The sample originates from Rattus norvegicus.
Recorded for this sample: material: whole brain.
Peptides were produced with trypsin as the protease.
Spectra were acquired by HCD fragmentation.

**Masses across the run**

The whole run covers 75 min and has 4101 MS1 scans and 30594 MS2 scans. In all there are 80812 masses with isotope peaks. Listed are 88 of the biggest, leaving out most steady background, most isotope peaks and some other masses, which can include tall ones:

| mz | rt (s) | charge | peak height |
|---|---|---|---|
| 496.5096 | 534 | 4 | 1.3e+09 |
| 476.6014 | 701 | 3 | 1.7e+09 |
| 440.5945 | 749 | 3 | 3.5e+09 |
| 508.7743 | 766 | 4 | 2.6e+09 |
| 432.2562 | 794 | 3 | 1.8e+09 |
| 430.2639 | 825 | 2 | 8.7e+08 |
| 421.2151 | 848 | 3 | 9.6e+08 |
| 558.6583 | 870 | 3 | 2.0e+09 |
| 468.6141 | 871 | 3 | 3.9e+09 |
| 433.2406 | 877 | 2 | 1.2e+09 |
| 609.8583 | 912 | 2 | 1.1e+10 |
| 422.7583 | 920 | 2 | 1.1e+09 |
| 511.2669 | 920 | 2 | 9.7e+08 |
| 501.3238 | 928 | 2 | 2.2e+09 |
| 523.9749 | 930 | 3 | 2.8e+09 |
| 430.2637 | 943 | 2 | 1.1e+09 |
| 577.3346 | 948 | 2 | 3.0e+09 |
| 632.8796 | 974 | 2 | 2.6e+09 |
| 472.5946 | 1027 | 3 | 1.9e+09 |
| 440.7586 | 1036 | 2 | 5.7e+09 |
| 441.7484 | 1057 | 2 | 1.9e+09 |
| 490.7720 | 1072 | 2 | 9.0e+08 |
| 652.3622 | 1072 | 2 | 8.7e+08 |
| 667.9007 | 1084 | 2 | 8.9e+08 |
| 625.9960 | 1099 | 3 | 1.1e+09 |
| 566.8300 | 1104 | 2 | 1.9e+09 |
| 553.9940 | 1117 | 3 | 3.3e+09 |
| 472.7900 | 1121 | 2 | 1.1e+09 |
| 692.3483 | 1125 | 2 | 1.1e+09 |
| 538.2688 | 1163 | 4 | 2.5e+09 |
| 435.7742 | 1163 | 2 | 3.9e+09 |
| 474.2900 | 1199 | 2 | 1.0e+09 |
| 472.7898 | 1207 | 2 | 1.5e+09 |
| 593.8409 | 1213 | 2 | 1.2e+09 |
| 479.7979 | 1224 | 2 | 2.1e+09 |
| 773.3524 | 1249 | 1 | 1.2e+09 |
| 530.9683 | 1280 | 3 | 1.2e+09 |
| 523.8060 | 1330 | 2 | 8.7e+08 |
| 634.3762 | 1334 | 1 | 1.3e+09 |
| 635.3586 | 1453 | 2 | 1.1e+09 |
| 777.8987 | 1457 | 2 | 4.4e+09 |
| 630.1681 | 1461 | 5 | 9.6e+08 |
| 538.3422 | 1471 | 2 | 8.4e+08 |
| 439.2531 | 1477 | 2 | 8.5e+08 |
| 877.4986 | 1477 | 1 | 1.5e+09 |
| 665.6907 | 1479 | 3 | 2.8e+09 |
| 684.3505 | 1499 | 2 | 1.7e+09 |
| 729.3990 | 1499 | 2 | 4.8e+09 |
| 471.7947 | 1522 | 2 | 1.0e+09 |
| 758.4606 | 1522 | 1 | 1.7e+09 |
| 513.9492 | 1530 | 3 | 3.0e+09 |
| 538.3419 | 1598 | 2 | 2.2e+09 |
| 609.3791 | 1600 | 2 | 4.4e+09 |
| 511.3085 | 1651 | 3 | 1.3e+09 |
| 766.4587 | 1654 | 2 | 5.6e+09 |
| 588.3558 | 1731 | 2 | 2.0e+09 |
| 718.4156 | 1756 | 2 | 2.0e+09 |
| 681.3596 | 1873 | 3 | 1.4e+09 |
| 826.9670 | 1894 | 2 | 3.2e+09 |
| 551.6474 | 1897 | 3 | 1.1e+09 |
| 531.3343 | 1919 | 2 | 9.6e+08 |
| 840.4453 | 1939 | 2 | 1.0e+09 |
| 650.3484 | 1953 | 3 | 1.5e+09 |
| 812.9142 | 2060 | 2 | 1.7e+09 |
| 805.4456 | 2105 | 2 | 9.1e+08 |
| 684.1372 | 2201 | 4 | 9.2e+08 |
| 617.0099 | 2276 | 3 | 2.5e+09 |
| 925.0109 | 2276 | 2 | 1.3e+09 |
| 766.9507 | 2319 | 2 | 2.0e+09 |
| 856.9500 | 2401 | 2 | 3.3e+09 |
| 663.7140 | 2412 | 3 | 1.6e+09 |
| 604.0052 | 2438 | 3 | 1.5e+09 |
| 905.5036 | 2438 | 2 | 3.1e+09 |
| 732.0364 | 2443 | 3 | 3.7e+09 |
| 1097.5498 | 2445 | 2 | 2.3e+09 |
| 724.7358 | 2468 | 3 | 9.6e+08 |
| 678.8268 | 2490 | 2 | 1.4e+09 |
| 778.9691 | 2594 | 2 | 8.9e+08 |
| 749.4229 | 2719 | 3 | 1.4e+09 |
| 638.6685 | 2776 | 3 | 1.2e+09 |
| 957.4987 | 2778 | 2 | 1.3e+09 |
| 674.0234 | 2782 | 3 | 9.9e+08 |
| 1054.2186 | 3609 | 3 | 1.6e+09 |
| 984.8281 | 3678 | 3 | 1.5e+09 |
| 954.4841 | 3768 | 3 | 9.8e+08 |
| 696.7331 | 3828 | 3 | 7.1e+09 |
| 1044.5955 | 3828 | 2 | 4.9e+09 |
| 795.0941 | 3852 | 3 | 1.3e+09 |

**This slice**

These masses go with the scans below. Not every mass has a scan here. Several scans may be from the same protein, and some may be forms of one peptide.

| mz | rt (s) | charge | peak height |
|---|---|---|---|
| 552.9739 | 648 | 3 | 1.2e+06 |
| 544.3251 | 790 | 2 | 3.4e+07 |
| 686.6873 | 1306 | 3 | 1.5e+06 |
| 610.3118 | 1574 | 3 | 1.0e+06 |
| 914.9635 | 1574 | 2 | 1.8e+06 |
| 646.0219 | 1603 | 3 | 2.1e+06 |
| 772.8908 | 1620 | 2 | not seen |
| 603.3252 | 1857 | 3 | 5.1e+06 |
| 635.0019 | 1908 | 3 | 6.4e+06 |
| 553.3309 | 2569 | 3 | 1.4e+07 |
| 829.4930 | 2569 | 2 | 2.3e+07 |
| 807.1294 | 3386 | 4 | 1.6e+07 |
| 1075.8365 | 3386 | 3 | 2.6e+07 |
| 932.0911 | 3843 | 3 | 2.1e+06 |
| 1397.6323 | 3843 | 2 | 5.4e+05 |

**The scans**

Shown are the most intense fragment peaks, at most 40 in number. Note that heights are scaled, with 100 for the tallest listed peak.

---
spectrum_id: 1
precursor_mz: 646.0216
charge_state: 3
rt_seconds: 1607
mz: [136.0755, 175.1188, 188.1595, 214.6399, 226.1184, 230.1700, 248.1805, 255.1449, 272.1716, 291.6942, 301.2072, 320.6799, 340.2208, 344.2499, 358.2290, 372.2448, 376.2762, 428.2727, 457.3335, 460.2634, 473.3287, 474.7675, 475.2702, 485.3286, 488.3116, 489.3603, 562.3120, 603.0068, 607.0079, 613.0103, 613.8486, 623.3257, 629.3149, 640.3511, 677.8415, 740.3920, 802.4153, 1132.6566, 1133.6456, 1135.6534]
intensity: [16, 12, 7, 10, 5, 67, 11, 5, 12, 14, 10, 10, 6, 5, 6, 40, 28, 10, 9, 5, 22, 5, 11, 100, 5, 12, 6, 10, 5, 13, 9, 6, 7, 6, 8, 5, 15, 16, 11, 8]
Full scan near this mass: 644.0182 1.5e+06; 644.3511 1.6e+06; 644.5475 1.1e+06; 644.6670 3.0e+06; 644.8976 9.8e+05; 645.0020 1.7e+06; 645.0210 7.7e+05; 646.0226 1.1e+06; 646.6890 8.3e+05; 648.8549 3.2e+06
Match: (tmt)-AAIPPPVYEEPDRPR (0.99)
Peak labels:
m/z 485.3286: b3
m/z 230.1700: cleaved tag
m/z 372.2448: b2
m/z 136.0755: imm. Y
m/z 272.1716: y2
m/z 175.1188: y1
m/z 214.6399: y3²⁺
m/z 320.6799: y5²⁺
m/z 428.2727: y3
m/z 301.2072: b1
m/z 457.3335: a3
m/z 677.8415: y11²⁺
m/z 629.3149: y10²⁺
m/z 640.3511: y5
m/z 623.3257: y5-NH3
m/z 255.1449: y2-NH3
m/z 344.2499: a2

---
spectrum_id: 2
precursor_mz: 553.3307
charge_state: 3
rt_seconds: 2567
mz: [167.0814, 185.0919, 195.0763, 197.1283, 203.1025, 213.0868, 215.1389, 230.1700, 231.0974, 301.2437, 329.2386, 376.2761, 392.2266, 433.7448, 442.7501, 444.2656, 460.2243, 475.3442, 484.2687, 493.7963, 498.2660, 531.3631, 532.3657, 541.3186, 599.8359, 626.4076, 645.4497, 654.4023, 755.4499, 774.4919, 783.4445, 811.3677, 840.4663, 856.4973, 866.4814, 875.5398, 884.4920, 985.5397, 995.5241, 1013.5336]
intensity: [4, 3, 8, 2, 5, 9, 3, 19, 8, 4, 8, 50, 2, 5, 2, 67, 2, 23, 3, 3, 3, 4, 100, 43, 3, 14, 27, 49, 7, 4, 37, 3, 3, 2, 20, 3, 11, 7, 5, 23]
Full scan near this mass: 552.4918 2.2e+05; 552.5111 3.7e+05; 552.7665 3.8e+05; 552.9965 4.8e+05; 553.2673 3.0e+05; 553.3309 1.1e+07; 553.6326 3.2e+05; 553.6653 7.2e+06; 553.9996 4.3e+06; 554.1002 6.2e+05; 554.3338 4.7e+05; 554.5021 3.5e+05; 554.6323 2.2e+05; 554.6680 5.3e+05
Match: (tmt)-VDPLETEIGVK(tmt) (0.99)
Peak labels:
m/z 532.3657: y3
m/z 444.2656: b2
m/z 376.2761: y1
m/z 654.4023: b4
m/z 541.3186: b3
m/z 783.4445: b5
m/z 645.4497: y4
m/z 475.3442: y2
m/z 1013.5336: b7
m/z 866.4814: b6-H2O
m/z 230.1700: cleaved tag
m/z 626.4076: a4
m/z 884.4920: b6
m/z 213.0868: DP internal
m/z 329.2386: b1
m/z 231.0974: ET internal
m/z 755.4499: a5
m/z 985.5397: a7
m/z 995.5241: b7-H2O
m/z 203.1025: ET-CO internal
m/z 301.2437: a1
m/z 774.4919: y5
m/z 185.0919: DP-CO internal
m/z 875.5398: y6
m/z 856.4973: a6

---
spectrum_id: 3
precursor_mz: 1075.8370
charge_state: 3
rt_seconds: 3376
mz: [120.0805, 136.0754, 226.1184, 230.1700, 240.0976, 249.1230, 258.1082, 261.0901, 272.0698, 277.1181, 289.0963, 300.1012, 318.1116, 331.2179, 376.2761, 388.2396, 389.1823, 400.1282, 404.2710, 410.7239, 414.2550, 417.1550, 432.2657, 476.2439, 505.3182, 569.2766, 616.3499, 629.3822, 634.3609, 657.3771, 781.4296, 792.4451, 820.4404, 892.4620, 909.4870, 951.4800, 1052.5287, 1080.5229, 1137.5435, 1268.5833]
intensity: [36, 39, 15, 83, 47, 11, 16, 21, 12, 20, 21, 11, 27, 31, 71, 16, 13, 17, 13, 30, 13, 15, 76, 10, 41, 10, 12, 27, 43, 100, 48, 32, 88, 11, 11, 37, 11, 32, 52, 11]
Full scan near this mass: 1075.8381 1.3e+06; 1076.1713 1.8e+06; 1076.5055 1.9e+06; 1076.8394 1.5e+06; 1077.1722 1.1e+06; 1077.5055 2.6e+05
Match: (tmt)-TTPQYMEGMEQVFEQC(cam)QQFEEK(tmt) (0.99)
Peak labels:
m/z 657.3771: b4
m/z 820.4404: b5
m/z 230.1700: cleaved tag
m/z 432.2657: b2
m/z 376.2761: y1
m/z 1137.5435: b8
m/z 781.4296: y4
m/z 240.0976: EQ-H2O internal
m/z 634.3609: y3
m/z 505.3182: y2
m/z 136.0754: imm. Y
m/z 951.4800: b6
m/z 120.0805: imm. F
m/z 1080.5229: b7
m/z 792.4451: a5
m/z 331.2179: b1
m/z 629.3822: a4
m/z 318.1116: MEG internal
m/z 261.0901: ME internal
m/z 289.0963: QC(cam) internal
m/z 277.1181: FE internal
m/z 258.1082: EQ internal
m/z 226.1184: PQ internal
m/z 417.1550: QC(cam)Q internal
m/z 414.2550: b2-H2O
m/z 389.1823: PQY internal
m/z 404.2710: a2
m/z 616.3499: y3-H2O
m/z 1268.5833: b9
m/z 892.4620: y5-NH3
m/z 909.4870: y5
m/z 1052.5287: a7
m/z 300.1012: MEG-H2O internal
m/z 249.1230: FE-CO internal

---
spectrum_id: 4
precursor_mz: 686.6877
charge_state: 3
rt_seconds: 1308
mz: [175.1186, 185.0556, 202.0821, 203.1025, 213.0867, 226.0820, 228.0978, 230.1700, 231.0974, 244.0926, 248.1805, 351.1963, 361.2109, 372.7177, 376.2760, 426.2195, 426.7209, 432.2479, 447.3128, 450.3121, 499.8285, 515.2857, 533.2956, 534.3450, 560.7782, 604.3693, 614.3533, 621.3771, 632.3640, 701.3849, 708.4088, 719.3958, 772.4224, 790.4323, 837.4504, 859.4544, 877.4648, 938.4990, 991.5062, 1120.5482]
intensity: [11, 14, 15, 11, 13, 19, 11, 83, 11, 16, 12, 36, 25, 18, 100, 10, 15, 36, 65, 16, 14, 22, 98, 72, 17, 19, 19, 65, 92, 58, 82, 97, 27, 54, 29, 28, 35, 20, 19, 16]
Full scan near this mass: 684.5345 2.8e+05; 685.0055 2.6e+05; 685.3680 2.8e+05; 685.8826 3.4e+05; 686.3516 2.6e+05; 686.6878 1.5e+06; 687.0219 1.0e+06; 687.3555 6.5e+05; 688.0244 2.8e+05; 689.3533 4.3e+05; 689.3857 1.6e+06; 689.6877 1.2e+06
Match: (tmt)-MATVSASNETESSSAK(tmt) (0.99)
Peak labels:
m/z 376.2760: y1
m/z 533.2956: b3
m/z 719.3958: b5
m/z 632.3640: b4
m/z 230.1700: cleaved tag
m/z 708.4088: y5
m/z 534.3450: y3
m/z 447.3128: y2
m/z 621.3771: y4
m/z 701.3849: b5-H2O
m/z 790.4323: b6
m/z 432.2479: b2
m/z 877.4648: b7
m/z 837.4504: y6
m/z 859.4544: b7-H2O
m/z 772.4224: b6-H2O
m/z 361.2109: b1
m/z 515.2857: b3-H2O
m/z 938.4990: y7
m/z 991.5062: b8
m/z 226.0820: NE-H2O internal
m/z 614.3533: b4-H2O
m/z 604.3693: a4
m/z 244.0926: NE internal
m/z 1120.5482: b9
m/z 202.0821: SN internal
m/z 213.0867: ET-H2O internal
m/z 231.0974: ET internal
m/z 203.1025: ET-CO internal

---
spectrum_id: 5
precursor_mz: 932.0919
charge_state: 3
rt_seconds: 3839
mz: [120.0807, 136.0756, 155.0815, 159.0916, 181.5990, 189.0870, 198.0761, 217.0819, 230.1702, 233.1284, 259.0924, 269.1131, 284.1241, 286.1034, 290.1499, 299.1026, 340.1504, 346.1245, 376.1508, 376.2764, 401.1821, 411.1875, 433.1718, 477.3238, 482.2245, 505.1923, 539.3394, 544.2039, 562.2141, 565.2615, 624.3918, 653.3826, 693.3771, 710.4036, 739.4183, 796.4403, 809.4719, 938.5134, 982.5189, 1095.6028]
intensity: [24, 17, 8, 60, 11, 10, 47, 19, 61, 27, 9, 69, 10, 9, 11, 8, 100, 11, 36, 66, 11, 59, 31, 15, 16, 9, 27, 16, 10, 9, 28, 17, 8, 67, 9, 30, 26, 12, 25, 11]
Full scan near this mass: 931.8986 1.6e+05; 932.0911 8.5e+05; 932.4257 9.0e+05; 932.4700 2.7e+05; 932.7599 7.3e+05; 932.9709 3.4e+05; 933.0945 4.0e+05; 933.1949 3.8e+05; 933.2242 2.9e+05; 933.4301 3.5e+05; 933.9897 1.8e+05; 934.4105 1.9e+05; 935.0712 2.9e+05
Match: (ac)-SGPYDEASEEITDSFWEVGNYK(tmt) (0.90)
Peak labels:
m/z 710.4036: y4
m/z 376.2764: y1
m/z 230.1702: cleaved tag
m/z 159.0916: imm. W
m/z 376.1508: PYD internal
m/z 433.1718: GPYD internal
m/z 539.3394: y2
m/z 809.4719: y5
m/z 120.0807: imm. F
m/z 653.3826: y3
m/z 136.0756: imm. Y
m/z 544.2039: b5-H2O
m/z 938.5134: y6
m/z 346.1245: SEE internal
m/z 562.2141: b5
m/z 284.1241: b3
m/z 505.1923: PYDE internal
m/z 693.3771: y4-NH3

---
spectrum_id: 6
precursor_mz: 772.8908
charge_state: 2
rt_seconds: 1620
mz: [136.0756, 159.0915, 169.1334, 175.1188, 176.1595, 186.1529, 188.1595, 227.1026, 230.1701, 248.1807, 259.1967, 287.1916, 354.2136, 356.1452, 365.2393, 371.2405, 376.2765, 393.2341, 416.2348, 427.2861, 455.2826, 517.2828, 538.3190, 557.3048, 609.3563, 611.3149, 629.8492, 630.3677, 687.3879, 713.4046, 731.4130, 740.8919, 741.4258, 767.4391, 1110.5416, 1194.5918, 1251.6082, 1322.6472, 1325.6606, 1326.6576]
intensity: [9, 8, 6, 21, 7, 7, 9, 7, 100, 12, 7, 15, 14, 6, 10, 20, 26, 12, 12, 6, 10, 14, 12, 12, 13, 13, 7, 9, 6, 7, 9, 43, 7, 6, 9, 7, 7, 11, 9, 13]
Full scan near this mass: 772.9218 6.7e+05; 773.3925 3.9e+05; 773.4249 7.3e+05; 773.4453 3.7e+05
Match: (tmt)-GPAM(ox)AWEGEPVR (0.90)
Peak labels:
m/z 230.1701: cleaved tag
m/z 740.8919: prec-CH4SO²⁺
m/z 175.1188: y1
m/z 371.2405: y3
m/z 287.1916: b1
m/z 354.2136: y3-NH3
m/z 609.3563: b5-CH4SO
m/z 557.3048: y5
m/z 538.3190: b4-CH4SO
m/z 455.2826: b3
m/z 1110.5416: b9-CH4SO
m/z 159.0915: imm. W
m/z 259.1967: a1
m/z 1194.5918: y11-CH4SO
m/z 427.2861: a3

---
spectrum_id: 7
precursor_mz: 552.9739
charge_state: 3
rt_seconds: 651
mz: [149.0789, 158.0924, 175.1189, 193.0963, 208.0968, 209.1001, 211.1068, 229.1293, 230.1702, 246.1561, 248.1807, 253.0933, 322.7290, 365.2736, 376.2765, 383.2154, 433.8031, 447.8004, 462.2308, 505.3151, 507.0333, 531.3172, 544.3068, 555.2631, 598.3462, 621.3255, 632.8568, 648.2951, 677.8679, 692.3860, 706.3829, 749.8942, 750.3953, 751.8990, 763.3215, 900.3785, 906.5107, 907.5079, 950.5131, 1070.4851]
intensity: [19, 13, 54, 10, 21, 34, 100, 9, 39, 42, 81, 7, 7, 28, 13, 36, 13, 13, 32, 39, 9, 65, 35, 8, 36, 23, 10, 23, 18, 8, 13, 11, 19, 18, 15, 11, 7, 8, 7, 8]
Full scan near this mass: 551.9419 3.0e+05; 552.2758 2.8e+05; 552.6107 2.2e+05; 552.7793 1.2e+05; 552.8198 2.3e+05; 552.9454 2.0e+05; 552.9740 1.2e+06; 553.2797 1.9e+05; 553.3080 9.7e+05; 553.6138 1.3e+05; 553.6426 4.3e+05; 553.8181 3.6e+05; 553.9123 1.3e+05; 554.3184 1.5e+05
Match: (tmt)-K(tmt)GIHDADSEAR (0.99)
Peak labels:
m/z 175.1189: y1
m/z 246.1561: y2
m/z 230.1702: cleaved tag
m/z 505.3151: b5²⁺
m/z 598.3462: b7²⁺
m/z 462.2308: y4
m/z 648.2951: y6
m/z 763.3215: y7
m/z 158.0924: y1-NH3
m/z 447.8004: b4²⁺
m/z 706.3829: b9²⁺
m/z 900.3785: y8
m/z 632.8568: b8-H2O²⁺
m/z 229.1293: y2-NH3
m/z 1070.4851: y10
m/z 322.7290: b2²⁺

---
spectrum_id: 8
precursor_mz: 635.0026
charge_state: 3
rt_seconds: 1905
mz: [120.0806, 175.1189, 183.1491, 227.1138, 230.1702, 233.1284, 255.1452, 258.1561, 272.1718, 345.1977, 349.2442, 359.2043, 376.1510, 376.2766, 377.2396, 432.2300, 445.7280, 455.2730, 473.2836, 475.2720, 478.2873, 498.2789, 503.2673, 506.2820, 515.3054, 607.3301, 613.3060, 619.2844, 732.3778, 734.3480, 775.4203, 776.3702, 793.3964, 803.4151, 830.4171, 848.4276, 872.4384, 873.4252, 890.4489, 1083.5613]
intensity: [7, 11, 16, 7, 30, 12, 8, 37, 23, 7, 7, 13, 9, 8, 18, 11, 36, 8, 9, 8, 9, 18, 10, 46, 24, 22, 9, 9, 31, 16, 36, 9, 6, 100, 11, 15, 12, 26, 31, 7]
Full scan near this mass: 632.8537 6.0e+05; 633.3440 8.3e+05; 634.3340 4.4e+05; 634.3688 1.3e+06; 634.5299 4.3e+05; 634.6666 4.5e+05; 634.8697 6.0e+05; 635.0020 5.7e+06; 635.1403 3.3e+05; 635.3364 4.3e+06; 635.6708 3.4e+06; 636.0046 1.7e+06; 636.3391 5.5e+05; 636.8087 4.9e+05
Match: (tmt)-FEEPAPLPYDSRPR (0.98)
Peak labels:
m/z 803.4151: b5
m/z 506.2820: b2
m/z 258.1561: y4²⁺
m/z 775.4203: a5
m/z 445.7280: y7²⁺
m/z 732.3778: b4
m/z 890.4489: y7
m/z 230.1702: cleaved tag
m/z 873.4252: y7-NH3
m/z 515.3054: y4
m/z 272.1718: y2
m/z 607.3301: a3
m/z 377.2396: b1
m/z 498.2789: y4-NH3
m/z 872.4384: y7-H2O
m/z 175.1189: y1
m/z 776.3702: y6-NH3
m/z 376.1510: PYD internal
m/z 613.3060: y5-NH3
m/z 619.2844: PYDSR internal
m/z 478.2873: a2
m/z 255.1452: y2-NH3
m/z 120.0806: imm. F
m/z 1083.5613: y9-NH3
m/z 349.2442: a1
m/z 793.3964: y6

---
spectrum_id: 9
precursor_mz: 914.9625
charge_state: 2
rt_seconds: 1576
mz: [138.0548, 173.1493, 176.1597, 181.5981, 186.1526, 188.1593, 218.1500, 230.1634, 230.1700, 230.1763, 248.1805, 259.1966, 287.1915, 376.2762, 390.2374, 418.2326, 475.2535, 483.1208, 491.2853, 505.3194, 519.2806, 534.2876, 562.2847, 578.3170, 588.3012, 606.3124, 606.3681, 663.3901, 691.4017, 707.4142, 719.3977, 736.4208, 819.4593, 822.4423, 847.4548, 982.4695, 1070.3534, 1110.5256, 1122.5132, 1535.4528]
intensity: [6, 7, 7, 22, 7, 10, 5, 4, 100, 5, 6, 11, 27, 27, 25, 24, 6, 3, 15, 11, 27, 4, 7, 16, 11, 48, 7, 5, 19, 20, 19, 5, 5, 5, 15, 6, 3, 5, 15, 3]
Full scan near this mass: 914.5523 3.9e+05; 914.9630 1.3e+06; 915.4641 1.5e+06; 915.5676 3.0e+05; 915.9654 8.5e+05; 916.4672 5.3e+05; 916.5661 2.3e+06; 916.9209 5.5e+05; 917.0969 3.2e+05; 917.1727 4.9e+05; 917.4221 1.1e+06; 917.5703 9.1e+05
Match: (tmt)-GMTSLQC(cam)DTTEK(tmt) (0.99)
Peak labels:
m/z 230.1700: cleaved tag
m/z 606.3124: b4
m/z 519.2806: b3
m/z 376.2762: y1
m/z 287.1915: b1
m/z 390.2374: a2
m/z 418.2326: b2
m/z 707.4142: y4
m/z 691.4017: a5
m/z 719.3977: b5
m/z 578.3170: a4
m/z 491.2853: a3
m/z 847.4548: b6
m/z 1122.5132: b8
m/z 259.1966: a1
m/z 505.3194: y2
m/z 588.3012: b4-H2O
m/z 606.3681: y3
m/z 982.4695: y6
m/z 822.4423: y5
m/z 819.4593: a6
m/z 1110.5256: y7

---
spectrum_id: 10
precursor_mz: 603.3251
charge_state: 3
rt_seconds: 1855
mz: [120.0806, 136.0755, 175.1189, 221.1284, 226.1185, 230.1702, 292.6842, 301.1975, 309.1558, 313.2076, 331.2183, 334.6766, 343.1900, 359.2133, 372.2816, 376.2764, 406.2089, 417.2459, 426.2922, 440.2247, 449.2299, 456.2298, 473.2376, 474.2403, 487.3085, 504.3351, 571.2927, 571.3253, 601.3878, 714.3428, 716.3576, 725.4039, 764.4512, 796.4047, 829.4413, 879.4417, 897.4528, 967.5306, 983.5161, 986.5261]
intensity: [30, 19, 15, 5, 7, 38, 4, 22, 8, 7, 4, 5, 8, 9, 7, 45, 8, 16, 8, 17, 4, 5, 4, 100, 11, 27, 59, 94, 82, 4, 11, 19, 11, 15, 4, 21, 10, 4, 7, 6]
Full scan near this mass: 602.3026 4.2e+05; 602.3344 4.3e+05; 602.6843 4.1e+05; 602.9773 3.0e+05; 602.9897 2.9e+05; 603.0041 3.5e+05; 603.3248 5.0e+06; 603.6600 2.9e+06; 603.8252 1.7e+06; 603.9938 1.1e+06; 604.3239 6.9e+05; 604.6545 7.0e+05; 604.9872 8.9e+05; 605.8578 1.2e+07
Match: (tmt)-EDPPQTFYPQK(tmt) (0.99)
Peak labels:
m/z 474.2403: b2
m/z 601.3878: y3
m/z 571.2927: b3
m/z 376.2764: y1
m/z 230.1702: cleaved tag
m/z 120.0806: imm. F
m/z 504.3351: y2
m/z 301.1975: y3²⁺
m/z 879.4417: b6-H2O
m/z 136.0755: imm. Y
m/z 796.4047: b5
m/z 764.4512: y4
m/z 487.3085: y2-NH3
m/z 897.4528: b6
m/z 359.2133: b1
m/z 226.1185: PQ internal
m/z 456.2298: b2-H2O
m/z 292.6842: y3-NH3²⁺
m/z 331.2183: a1

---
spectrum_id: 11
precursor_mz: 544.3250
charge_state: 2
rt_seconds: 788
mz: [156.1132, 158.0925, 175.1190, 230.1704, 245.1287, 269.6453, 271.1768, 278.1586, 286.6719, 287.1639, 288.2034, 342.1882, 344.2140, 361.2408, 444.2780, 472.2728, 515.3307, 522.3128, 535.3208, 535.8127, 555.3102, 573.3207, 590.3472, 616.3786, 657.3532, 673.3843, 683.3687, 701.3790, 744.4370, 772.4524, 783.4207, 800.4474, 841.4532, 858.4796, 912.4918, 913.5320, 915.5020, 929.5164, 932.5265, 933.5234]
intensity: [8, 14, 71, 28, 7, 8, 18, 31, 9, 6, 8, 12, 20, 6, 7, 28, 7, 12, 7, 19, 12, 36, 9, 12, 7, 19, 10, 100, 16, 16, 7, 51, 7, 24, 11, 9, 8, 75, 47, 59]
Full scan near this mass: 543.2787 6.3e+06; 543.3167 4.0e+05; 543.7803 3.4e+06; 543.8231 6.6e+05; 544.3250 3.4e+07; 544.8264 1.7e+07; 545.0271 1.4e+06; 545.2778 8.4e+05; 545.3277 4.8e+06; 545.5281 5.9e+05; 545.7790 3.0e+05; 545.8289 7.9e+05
Match: (tmt)-NQTQVLR (0.99)
Peak labels:
m/z 701.3790: b4
m/z 175.1190: y1
m/z 800.4474: b5
m/z 573.3207: b3
m/z 472.2728: b2
m/z 230.1704: cleaved tag
m/z 344.2140: b1
m/z 535.8127: prec-NH3²⁺
m/z 673.3843: a4
m/z 271.1768: y2-NH3
m/z 744.4370: y6
m/z 772.4524: a5
m/z 158.0925: y1-NH3
m/z 555.3102: b3-H2O
m/z 616.3786: y5
m/z 683.3687: b4-H2O
m/z 913.5320: b6
m/z 288.2034: y2
m/z 515.3307: y4
m/z 444.2780: a2
m/z 535.3208: prec-H2O²⁺
m/z 783.4207: b5-NH3

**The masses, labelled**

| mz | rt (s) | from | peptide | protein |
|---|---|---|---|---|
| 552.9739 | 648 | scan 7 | (tmt)-K(tmt)GIHDADSEAR | Clasp1 |
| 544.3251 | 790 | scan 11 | (tmt)-NQTQVLR | FAS-associated factor 2 (A6KAX8) |
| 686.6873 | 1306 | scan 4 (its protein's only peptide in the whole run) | (tmt)-MATVSASNETESSSAK(tmt) | Akap17a (rests on one peptide) |
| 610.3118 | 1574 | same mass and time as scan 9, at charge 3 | (tmt)-GMTSLQC(cam)DTTEK(tmt) | Dcun1d4 |
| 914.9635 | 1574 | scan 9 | (tmt)-GMTSLQC(cam)DTTEK(tmt) | Dcun1d4 |
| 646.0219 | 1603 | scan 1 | (tmt)-AAIPPPVYEEPDRPR | Rbm17 |
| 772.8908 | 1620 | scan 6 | (tmt)-GPAM(ox)AWEGEPVR | Ddr1 |
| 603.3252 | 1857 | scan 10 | (tmt)-EDPPQTFYPQK(tmt) | Tjp1 |
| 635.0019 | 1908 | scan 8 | (tmt)-FEEPAPLPYDSRPR | Tjp1 |
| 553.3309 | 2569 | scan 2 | (tmt)-VDPLETEIGVK(tmt) | Ube3a |
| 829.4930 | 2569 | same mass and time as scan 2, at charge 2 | (tmt)-VDPLETEIGVK(tmt) | Ube3a |
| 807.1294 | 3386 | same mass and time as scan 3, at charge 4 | (tmt)-TTPQYMEGMEQVFEQC(cam)QQFEEK(tmt) | Pacsin1 |
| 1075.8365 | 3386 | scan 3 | (tmt)-TTPQYMEGMEQVFEQC(cam)QQFEEK(tmt) | Pacsin1 |
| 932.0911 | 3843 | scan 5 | (ac)-SGPYDEASEEITDSFWEVGNYK(tmt) | Pacsin1 |
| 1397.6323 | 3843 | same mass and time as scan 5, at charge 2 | (ac)-SGPYDEASEEITDSFWEVGNYK(tmt) | Pacsin1 |

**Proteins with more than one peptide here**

- Scans 3 and 5: 2 peptides of Protein kinase C and casein kinase substrate in neurons protein 1 (Pacsin1, Q9Z0W5). These scans cover residues 2-23 and 216-237 of its 441 residues.
- Scans 8 and 10: 2 peptides of Tight junction protein ZO-1 (Tjp1, A0A0G2K2P5). These scans cover residues 1131-1144 and 1489-1499 of its 1765 residues.